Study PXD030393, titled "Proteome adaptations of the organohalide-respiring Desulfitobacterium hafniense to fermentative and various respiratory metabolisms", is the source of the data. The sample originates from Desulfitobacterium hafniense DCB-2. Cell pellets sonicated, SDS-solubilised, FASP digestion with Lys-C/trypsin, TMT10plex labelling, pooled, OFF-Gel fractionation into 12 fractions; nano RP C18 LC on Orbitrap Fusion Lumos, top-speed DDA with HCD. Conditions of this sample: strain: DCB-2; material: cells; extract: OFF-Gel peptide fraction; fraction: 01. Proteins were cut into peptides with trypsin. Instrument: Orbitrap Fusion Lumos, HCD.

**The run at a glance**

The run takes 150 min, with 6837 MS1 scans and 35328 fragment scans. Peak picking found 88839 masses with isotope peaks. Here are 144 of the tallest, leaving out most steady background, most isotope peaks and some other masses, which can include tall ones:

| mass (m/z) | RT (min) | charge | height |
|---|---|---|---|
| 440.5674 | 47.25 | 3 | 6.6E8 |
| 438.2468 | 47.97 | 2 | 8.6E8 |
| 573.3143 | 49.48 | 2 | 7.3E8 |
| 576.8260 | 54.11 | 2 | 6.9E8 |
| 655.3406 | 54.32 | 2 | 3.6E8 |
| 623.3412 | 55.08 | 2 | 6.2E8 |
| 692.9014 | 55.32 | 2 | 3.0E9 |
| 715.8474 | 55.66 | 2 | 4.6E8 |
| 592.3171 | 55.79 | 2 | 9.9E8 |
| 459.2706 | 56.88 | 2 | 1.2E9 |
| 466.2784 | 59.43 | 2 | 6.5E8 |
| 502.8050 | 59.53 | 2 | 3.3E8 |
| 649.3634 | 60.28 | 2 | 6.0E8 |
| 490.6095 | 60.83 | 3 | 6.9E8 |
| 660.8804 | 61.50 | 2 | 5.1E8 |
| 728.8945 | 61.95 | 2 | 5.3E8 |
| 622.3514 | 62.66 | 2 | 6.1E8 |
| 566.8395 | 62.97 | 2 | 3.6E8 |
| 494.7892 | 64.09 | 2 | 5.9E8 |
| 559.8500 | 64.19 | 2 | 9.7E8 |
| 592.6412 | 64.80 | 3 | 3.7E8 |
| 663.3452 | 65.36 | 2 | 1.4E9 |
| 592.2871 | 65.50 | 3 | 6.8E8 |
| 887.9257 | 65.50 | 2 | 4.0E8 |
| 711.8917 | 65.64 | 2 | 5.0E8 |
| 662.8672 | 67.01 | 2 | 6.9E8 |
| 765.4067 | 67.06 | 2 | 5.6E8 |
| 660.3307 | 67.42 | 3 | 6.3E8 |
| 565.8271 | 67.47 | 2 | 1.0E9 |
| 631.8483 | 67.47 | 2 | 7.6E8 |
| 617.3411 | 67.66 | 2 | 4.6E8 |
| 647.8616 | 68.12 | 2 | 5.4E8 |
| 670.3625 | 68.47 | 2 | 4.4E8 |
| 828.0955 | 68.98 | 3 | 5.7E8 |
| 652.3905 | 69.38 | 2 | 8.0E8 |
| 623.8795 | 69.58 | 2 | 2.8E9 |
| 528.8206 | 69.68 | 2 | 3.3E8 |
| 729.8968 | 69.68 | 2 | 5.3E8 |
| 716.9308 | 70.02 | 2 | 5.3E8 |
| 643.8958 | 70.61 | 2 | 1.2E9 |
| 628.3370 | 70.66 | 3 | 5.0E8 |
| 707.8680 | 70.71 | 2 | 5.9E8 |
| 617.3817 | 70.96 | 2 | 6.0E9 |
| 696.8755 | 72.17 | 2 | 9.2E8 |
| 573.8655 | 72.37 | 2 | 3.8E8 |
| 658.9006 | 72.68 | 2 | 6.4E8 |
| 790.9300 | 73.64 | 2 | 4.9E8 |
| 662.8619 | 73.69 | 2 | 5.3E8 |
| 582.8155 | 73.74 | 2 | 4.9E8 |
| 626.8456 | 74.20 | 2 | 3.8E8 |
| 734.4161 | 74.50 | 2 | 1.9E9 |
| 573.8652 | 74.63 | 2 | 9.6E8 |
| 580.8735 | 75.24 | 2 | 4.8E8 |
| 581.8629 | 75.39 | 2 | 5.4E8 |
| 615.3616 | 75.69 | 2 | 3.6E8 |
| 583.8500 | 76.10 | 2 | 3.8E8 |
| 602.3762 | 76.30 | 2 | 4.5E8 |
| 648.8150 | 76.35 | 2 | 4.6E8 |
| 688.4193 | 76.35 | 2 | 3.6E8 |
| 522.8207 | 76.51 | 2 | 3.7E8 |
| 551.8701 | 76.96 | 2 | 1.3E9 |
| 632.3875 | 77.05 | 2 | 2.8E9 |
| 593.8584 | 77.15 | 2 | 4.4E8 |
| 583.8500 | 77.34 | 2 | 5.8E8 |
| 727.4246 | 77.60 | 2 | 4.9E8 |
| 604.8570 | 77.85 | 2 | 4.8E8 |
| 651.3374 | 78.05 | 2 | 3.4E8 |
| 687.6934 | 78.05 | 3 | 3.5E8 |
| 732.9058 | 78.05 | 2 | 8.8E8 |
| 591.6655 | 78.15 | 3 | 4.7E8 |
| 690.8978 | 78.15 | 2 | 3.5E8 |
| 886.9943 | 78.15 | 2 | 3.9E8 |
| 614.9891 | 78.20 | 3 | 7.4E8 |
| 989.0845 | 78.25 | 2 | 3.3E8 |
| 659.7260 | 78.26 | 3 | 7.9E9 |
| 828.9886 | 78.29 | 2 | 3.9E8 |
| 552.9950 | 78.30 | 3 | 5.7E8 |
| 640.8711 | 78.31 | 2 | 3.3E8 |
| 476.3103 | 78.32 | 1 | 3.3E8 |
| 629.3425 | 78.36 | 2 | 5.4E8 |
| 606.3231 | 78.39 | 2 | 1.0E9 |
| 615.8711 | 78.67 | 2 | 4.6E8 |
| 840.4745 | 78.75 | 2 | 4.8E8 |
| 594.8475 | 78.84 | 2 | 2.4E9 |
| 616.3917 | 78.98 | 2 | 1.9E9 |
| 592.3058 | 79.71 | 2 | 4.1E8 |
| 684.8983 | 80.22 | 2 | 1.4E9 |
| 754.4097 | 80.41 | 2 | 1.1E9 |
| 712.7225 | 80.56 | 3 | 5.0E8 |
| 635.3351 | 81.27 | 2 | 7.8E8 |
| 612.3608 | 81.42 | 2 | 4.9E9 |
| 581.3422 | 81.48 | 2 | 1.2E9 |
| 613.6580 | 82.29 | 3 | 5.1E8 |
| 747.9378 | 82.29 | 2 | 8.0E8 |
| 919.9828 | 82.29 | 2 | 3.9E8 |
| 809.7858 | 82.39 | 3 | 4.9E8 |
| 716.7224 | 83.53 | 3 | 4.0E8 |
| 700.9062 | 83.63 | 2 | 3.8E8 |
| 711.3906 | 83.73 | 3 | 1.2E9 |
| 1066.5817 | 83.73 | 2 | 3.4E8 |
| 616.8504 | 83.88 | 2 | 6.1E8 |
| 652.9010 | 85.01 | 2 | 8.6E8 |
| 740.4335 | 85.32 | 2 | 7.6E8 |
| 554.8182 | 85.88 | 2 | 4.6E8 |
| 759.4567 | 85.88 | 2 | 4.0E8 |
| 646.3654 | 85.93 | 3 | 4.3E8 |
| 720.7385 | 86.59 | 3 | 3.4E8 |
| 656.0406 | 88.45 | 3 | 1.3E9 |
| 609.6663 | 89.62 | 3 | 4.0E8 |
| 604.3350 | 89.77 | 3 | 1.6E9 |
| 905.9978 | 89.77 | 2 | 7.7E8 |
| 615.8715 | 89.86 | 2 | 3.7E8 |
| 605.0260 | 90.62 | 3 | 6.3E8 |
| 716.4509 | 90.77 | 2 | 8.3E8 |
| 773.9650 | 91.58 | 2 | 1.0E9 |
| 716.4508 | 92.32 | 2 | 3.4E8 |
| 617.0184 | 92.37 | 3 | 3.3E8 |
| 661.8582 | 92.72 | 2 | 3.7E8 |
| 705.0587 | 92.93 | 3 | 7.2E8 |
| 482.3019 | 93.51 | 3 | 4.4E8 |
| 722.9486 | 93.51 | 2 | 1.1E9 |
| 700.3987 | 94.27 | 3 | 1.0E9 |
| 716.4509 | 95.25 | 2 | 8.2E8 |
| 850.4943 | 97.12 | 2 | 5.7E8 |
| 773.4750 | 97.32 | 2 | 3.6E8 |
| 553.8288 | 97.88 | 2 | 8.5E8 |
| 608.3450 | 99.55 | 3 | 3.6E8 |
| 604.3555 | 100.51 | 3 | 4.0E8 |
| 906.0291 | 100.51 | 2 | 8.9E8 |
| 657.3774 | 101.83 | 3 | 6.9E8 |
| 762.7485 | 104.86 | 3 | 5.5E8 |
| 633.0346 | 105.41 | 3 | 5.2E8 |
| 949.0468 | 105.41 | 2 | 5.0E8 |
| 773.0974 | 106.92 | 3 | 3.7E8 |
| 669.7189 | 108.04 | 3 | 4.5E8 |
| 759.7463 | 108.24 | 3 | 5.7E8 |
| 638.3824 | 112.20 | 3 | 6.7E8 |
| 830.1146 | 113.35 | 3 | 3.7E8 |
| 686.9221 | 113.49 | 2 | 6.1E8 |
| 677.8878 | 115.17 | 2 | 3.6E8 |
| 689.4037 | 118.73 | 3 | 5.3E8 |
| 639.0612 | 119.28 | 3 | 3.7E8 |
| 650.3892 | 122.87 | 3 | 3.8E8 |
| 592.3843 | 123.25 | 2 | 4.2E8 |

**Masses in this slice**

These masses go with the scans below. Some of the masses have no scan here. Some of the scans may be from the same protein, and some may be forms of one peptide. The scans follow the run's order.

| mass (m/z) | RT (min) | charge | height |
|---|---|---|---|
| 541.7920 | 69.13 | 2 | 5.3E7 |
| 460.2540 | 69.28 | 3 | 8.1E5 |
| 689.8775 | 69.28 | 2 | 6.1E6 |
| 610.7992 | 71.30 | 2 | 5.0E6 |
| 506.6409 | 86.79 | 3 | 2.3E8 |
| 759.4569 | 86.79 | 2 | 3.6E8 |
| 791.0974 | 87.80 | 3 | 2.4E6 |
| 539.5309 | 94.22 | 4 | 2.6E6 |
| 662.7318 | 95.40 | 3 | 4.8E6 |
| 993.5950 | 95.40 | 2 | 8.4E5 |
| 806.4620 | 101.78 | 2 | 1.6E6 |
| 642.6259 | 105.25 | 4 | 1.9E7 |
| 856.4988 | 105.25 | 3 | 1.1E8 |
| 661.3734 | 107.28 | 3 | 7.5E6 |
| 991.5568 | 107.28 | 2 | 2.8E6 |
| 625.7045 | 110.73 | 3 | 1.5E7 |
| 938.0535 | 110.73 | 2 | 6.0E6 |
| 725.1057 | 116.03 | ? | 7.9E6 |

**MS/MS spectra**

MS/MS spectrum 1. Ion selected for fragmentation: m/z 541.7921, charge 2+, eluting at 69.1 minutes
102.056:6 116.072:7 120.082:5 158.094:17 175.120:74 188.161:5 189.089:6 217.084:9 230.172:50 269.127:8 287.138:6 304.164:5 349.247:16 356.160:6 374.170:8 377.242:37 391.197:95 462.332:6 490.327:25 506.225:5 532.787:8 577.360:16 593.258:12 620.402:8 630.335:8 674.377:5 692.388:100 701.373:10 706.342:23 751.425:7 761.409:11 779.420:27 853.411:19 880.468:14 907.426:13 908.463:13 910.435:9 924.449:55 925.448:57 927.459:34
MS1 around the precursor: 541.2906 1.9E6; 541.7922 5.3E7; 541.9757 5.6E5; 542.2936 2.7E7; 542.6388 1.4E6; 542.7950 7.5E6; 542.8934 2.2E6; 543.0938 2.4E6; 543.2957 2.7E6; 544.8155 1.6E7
Peak annotations: y1 175.12, y2 304.16, y3 391.20, y4 506.23, y5 593.26, y6 706.34, b1 377.24, b2 490.33, b3 577.36, b4 692.39, b5 779.42, b6 908.46, y1-NH3 158.09, y2-NH3 287.14, y3-NH3 374.17, b4-H2O 674.38, b5-H2O 761.41, a1 349.25, a2 462.33, a5 751.43, a6 880.47, precursor-H2O++ 532.79, internal SE-CO 189.09, internal SE 217.08, imm. E 102.06, imm. F 120.08, whole tag 230.17
Sequence: [+229.1629]-FLSDSER (confidence 0.99)

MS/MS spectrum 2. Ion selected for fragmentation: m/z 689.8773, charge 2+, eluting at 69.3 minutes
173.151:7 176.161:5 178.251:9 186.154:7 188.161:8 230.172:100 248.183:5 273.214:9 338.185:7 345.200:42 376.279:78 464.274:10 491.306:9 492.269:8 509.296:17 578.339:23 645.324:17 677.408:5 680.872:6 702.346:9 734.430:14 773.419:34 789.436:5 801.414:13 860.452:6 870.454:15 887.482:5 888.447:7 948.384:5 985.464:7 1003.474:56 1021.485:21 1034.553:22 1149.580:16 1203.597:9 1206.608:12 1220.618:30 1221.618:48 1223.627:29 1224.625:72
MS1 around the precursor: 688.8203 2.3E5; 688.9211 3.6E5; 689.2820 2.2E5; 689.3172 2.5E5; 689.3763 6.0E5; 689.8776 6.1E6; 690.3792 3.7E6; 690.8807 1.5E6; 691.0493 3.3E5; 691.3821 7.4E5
Peak annotations: y1 376.28, y2 491.31, y3 578.34, y4 677.41, y5 734.43, y6 887.48, y7 1034.55, b1 345.20, b2 492.27, b3 645.32, b4 702.35, b5 801.41, b6 888.45, b7 1003.47, y6-NH3 870.45, b7-H2O 985.46, a2 464.27, a5 773.42, a6 860.45, precursor-H2O++ 680.87, whole tag 230.17
Sequence: [+229.1629]-DFH[+15.9949]GVSDK[+229.1629] (confidence 0.90)

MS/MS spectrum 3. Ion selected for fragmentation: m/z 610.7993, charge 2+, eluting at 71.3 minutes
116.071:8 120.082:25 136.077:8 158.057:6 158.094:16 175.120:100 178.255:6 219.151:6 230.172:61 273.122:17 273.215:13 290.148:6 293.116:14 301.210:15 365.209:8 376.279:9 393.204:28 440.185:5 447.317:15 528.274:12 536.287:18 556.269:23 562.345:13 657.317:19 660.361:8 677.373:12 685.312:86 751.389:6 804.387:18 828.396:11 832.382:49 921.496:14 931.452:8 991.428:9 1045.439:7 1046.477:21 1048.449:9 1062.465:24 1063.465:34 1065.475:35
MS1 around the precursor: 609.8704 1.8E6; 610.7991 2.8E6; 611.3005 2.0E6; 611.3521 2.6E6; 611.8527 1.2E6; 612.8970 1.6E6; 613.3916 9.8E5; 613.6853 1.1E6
Peak annotations: y1 175.12, y2 290.15, y4 536.29, y6 828.40, b1 393.20, b2 556.27, b3 685.31, b4 832.38, b5 931.45, b6 1046.48, y1-NH3 158.09, y2-NH3 273.12, a1 365.21, a2 528.27, a3 657.32, a4 804.39, internal YE 293.12, internal YEF 440.19, imm. F 120.08, imm. Y 136.08, whole tag 230.17
Sequence: [+229.1629]-M[+31.9898]YEFVDR (confidence 0.90)

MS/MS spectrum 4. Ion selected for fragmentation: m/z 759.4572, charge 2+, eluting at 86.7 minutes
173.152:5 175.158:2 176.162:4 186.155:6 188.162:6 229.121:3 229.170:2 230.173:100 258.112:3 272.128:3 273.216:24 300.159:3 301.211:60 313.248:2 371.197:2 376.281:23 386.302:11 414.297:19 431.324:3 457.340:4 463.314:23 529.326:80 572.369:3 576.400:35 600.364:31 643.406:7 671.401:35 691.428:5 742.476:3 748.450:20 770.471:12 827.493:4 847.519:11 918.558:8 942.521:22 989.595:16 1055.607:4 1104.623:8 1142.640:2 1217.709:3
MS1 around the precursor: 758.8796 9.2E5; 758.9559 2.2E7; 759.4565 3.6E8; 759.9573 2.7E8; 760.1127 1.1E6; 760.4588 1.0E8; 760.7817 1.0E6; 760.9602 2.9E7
Peak annotations: y1 376.28, y2 463.31, y3 576.40, y4 691.43, y5 748.45, y6 847.52, y7 918.56, y8 989.60, y9 1104.62, y10 1217.71, b1 301.21, b2 414.30, b3 529.33, b4 600.36, b5 671.40, b6 770.47, b7 827.49, b8 942.52, b9 1055.61, b10 1142.64, a1 273.22, a2 386.30, a4 572.37, a5 643.41, a6 742.48, internal ID 229.12, internal DAA 258.11, internal VGD 272.13, internal IDA 300.16, internal IDAA 371.20, whole tag 230.17
Sequence: [+229.1629]-AIDAAVGDLSK[+229.1629] (confidence 0.99)

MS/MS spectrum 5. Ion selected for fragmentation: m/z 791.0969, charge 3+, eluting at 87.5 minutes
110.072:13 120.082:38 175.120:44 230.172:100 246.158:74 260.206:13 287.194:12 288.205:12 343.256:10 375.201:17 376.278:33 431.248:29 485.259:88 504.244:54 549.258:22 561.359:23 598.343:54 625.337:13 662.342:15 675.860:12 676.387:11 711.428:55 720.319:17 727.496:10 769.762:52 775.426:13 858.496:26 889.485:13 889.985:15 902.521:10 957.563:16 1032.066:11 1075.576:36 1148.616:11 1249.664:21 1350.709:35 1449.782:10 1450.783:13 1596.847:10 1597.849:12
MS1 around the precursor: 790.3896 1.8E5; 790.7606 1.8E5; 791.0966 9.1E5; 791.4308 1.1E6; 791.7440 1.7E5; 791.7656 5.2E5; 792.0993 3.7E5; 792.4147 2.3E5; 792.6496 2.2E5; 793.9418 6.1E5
Peak annotations: y1 175.12, y2 246.16, y3 375.20, y4 504.24, y6 720.32, y8 1148.62, y9 1249.66, y9++ 625.34, y10 1350.71, y10++ 675.86, y11 1449.78, y12 1596.85, b1 287.19, b3 549.26, b4 662.34, b5 775.43, b3-CH4SO 485.26, b4-CH4SO 598.34, b5-CH4SO 711.43, b6-CH4SO 858.50, b7-CH4SO 957.56, precursor-CH4SO+++ 769.76, imm. F 120.08, whole tag 230.17, y11 M+1 1450.78, y12 M+1 1597.85
Sequence: [+229.1629]-GM[+15.9949]DIIFVTTAK[+229.1629]TDEEAR (confidence 0.99)

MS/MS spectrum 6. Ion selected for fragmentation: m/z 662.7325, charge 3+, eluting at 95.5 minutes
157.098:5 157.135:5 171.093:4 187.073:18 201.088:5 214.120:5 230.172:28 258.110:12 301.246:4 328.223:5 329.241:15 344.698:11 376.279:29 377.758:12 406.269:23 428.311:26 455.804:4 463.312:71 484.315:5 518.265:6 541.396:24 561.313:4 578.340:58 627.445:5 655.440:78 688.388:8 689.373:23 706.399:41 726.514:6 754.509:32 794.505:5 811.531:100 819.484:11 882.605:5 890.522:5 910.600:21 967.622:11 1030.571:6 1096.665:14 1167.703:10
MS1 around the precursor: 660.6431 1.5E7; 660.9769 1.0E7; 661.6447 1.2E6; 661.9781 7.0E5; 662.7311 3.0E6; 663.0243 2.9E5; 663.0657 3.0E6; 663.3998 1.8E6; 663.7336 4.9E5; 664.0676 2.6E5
Peak annotations: y1 376.28, y2 463.31, y3 578.34, y4 706.40, y5 819.48, y6 890.52, b1 329.24, b2 428.31, b3 541.40, b4 655.44, b5 754.51, b6 811.53, b7 910.60, b8 967.62, b9 1096.67, b10 1167.70, y3-NH3 561.31, y4-H2O 688.39, y4-NH3 689.37, y4-H2O++ 344.70, b6-NH3 794.51, a1 301.25, a4 627.45, a5 726.51, a7 882.61, internal VG 157.10, internal GE 187.07, internal EA 201.09, internal NV 214.12, internal GEA 258.11, whole tag 230.17
Sequence: [+229.1629]-VVINVGVGEAIQN[+0.9840]SK[+229.1629] (confidence 0.99)

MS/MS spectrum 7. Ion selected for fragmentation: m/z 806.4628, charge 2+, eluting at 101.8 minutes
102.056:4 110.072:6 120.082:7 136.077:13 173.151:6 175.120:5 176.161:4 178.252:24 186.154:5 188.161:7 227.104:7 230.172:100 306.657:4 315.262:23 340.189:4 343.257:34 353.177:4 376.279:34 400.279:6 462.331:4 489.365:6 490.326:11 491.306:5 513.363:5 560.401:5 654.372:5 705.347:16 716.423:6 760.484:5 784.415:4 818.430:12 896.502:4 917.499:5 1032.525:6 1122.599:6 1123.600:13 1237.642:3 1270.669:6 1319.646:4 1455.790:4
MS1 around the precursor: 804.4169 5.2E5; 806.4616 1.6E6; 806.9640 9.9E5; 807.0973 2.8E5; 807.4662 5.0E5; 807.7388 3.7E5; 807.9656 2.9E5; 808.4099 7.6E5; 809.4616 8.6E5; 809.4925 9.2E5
Peak annotations: y1 376.28, y2 491.31, y3 654.37, y5 896.50, y7 1122.60, b1 343.26, b2 490.33, b4 716.42, a1 315.26, a2 462.33, internal PEI 340.19, imm. E 102.06, imm. F 120.08, imm. Y 136.08, whole tag 230.17
Sequence: [+229.1629]-IFPEIEYDK[+229.1629] (confidence 0.99)

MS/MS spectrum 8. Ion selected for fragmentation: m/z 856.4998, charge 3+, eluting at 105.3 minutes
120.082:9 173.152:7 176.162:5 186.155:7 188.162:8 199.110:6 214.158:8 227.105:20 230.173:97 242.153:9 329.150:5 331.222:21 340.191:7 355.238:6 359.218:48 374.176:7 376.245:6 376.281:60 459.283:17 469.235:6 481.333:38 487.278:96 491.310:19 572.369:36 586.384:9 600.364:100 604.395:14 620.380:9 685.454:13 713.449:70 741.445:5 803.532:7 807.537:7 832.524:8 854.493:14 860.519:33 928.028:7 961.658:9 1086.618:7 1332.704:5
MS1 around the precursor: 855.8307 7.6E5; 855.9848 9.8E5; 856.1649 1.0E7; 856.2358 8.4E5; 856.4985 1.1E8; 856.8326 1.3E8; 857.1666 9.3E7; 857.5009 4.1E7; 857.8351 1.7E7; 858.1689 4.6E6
Peak annotations: y1 376.28, y2 491.31, y3 604.40, y4 961.66, y4++ 481.33, y6++ 620.38, y8++ 741.45, y10++ 854.49, y11++ 928.03, b1 359.22, b2 487.28, b3 600.36, b4 713.45, b5 860.52, b7 1086.62, y3-H2O 586.38, a1 331.22, a2 459.28, a3 572.37, a4 685.45, a5 832.52, internal PE-CO 199.11, internal QL-CO 214.16, internal PE 227.11, internal QL 242.15, internal PEI 340.19, internal QLI 355.24, internal FPE 374.18, internal PEIE 469.24, imm. F 120.08, whole tag 230.17
Sequence: [+229.1629]-EQLIFPEIEYDK[+229.1629]IDK[+229.1629] (confidence 0.99)

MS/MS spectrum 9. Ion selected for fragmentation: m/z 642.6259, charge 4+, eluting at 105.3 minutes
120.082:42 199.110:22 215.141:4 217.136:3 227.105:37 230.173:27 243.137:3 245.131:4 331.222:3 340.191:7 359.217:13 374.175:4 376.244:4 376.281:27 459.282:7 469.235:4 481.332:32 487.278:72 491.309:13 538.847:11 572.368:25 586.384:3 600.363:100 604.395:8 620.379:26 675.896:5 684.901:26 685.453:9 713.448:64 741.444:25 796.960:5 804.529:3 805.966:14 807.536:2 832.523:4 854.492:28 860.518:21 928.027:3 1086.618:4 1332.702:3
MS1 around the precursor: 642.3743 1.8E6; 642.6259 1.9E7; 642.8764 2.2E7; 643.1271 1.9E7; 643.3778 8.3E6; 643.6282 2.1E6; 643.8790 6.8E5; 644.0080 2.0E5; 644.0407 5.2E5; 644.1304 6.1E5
The same neutral mass as scan 8, in a different charge state and at about the same time. The peaks in common include scan 8's y1, y2, y3, y4++, y6++, y8++, y10++ and y11++.
Peak annotations: y1 376.28, y2 491.31, y3 604.40, y4++ 481.33, y5++ 538.85, y6++ 620.38, y7++ 684.90, y8++ 741.44, y9++ 805.97, y10++ 854.49, y11++ 928.03, b1 359.22, b2 487.28, b3 600.36, b4 713.45, b5 860.52, b7 1086.62, y3-H2O 586.38, y7-H2O++ 675.90, y9-H2O++ 796.96, a1 331.22, a2 459.28, a3 572.37, a4 685.45, a5 832.52, internal PE-CO 199.11, internal EI-CO 215.14, internal FP-CO 217.14, internal PE 227.11, internal EI 243.14, internal FP 245.13, internal PEI 340.19, internal FPE 374.18, internal PEIE 469.24, imm. F 120.08, whole tag 230.17
Sequence: [+229.1629]-EQLIFPEIEYDK[+229.1629]IDK[+229.1629] (confidence 0.99)

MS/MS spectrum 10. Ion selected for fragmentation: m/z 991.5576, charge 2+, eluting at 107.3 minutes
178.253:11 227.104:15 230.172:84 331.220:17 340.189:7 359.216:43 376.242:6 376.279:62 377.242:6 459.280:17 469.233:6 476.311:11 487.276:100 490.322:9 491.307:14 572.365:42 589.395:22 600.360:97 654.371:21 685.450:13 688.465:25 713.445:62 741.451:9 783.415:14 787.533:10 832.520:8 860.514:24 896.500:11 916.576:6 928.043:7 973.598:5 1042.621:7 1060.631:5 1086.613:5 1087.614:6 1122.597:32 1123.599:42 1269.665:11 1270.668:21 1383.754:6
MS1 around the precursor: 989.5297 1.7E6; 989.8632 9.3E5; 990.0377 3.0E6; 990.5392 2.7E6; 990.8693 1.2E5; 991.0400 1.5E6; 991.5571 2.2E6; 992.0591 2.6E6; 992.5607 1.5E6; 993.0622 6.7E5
Compared with scan 7, this peptide measures about 370.19 Da heavier. Recurring here: scan 7's y1, y2, y3, y5 and y7. Shifted by that mass: scan 7's b1 to 713.45 (b4 here), b2 to 860.51 (b5 here), b4 to 1086.61 (b7 here).
Peak annotations: y1 376.28, y2 491.31, y3 654.37, y4 783.42, y5 896.50, y7 1122.60, y8 1269.67, b1 359.22, b2 487.28, b3 600.36, b4 713.45, b5 860.51, b7 1086.61, a1 331.22, a2 459.28, a3 572.37, a4 685.45, a5 832.52, internal PE 227.10, internal PEI 340.19, internal PEIE 469.23, whole tag 230.17, b7 M+1 1087.61, y7 M+1 1123.60
Sequence: [+229.1629]-EQLIFPEIEYDK[+229.1629] (confidence 0.99)

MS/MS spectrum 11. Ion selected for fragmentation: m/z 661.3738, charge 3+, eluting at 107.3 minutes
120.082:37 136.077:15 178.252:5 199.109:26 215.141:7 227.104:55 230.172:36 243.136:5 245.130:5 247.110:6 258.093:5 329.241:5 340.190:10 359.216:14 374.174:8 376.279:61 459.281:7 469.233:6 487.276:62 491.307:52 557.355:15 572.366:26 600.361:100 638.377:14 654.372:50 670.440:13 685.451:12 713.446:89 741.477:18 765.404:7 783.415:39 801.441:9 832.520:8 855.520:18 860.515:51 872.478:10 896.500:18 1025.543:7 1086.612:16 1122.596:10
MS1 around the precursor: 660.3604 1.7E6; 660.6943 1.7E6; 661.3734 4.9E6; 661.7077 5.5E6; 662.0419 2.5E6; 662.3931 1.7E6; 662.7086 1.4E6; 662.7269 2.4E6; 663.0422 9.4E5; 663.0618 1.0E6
Same neutral mass as scan 10, at another charge and at about the same time. Shared peaks include that scan's b5, b7, y1, y2, y3, y4, y5 and y7.
Peak annotations: y1 376.28, y2 491.31, y3 654.37, y4 783.42, y5 896.50, y6 1025.54, y7 1122.60, b1 359.22, b2 487.28, b3 600.36, b4 713.45, b5 860.52, b7 1086.61, y4-H2O 765.40, a2 459.28, a3 572.37, a4 685.45, a5 832.52, internal PE-CO 199.11, internal EI-CO 215.14, internal PE 227.10, internal EI 243.14, internal FP 245.13, internal PEI 340.19, internal FPE 374.17, internal PEIE 469.23, imm. F 120.08, imm. Y 136.08, whole tag 230.17
Sequence: [+229.1629]-EQLIFPEIEYDK[+229.1629] (confidence 0.99)

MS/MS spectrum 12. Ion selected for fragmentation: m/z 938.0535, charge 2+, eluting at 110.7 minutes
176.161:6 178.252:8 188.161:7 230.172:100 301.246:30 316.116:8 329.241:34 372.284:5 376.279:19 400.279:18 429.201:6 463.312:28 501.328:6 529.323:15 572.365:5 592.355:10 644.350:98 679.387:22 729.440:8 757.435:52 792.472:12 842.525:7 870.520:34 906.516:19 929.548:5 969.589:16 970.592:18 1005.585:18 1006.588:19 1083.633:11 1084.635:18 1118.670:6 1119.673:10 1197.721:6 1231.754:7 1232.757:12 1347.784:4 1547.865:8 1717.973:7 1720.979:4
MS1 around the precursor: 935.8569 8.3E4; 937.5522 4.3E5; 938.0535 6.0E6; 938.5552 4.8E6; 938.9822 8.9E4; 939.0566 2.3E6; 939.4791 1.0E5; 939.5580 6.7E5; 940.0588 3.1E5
Peak annotations: y1 376.28, y2 463.31, y3 592.36, y4 679.39, y5 792.47, y6 906.52, y7 1005.59, y8 1118.67, y9 1231.75, b1 329.24, b2 400.28, b3 529.32, b4 644.35, b5 757.44, b6 870.52, b7 969.59, b8 1083.63, a1 301.25, a2 372.28, a3 501.33, a5 729.44, a6 842.53, precursor-NH3++ 929.55, internal AED 316.12, internal AEDL 429.20, whole tag 230.17, b7 M+1 970.59, y7 M+1 1006.59
Sequence: [+229.1629]-VAEDLIVNLSESK[+229.1629] (confidence 0.99)

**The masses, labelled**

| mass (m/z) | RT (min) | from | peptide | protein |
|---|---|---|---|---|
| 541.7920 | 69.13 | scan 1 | [+229.1629]-FLSDSER | Ferredoxin (B8G2H8) |
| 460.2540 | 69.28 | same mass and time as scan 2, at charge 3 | [+229.1629]-DFH[+15.9949]GVSDK[+229.1629] | rplE |
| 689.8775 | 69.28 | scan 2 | [+229.1629]-DFH[+15.9949]GVSDK[+229.1629] | rplE |
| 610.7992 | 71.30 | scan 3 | [+229.1629]-M[+31.9898]YEFVDR | rplE |
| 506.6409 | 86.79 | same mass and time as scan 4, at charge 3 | [+229.1629]-AIDAAVGDLSK[+229.1629] | rplE |
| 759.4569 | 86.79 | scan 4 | [+229.1629]-AIDAAVGDLSK[+229.1629] | rplE |
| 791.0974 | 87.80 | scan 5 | [+229.1629]-GM[+15.9949]DIIFVTTAK[+229.1629]TDEEAR | rplE |
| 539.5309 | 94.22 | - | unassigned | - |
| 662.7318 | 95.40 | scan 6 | [+229.1629]-VVINVGVGEAIQN[+0.9840]SK[+229.1629] | rplE |
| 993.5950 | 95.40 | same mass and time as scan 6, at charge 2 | [+229.1629]-VVINVGVGEAIQN[+0.9840]SK[+229.1629] | rplE |
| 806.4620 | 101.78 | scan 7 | [+229.1629]-IFPEIEYDK[+229.1629] | rplE |
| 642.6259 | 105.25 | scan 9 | [+229.1629]-EQLIFPEIEYDK[+229.1629]IDK[+229.1629] | rplE |
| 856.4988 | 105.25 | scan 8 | [+229.1629]-EQLIFPEIEYDK[+229.1629]IDK[+229.1629] | rplE |
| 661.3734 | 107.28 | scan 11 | [+229.1629]-EQLIFPEIEYDK[+229.1629] | rplE |
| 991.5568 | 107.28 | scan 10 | [+229.1629]-EQLIFPEIEYDK[+229.1629] | rplE |
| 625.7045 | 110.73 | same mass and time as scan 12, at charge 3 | [+229.1629]-VAEDLIVNLSESK[+229.1629] | Ferredoxin (B8G2H8) |
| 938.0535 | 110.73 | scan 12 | [+229.1629]-VAEDLIVNLSESK[+229.1629] | Ferredoxin (B8G2H8) |
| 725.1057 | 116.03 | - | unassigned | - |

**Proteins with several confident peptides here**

- Scans 1 and 12: 2 peptides of Ferredoxin (Dhaf_3310, B8G2H8). These scans cover residues 63-69 and 81-93 of its 608 residues.
- Scans 2, 3, 4, 5, 6, 7, 8, 9, 10 and 11: 8 peptides of Large ribosomal subunit protein uL5 (rplE, B8G1X8). These scans cover residues 34-59, 96-102, 113-120, 134-148 and 151-167 of its 179 residues.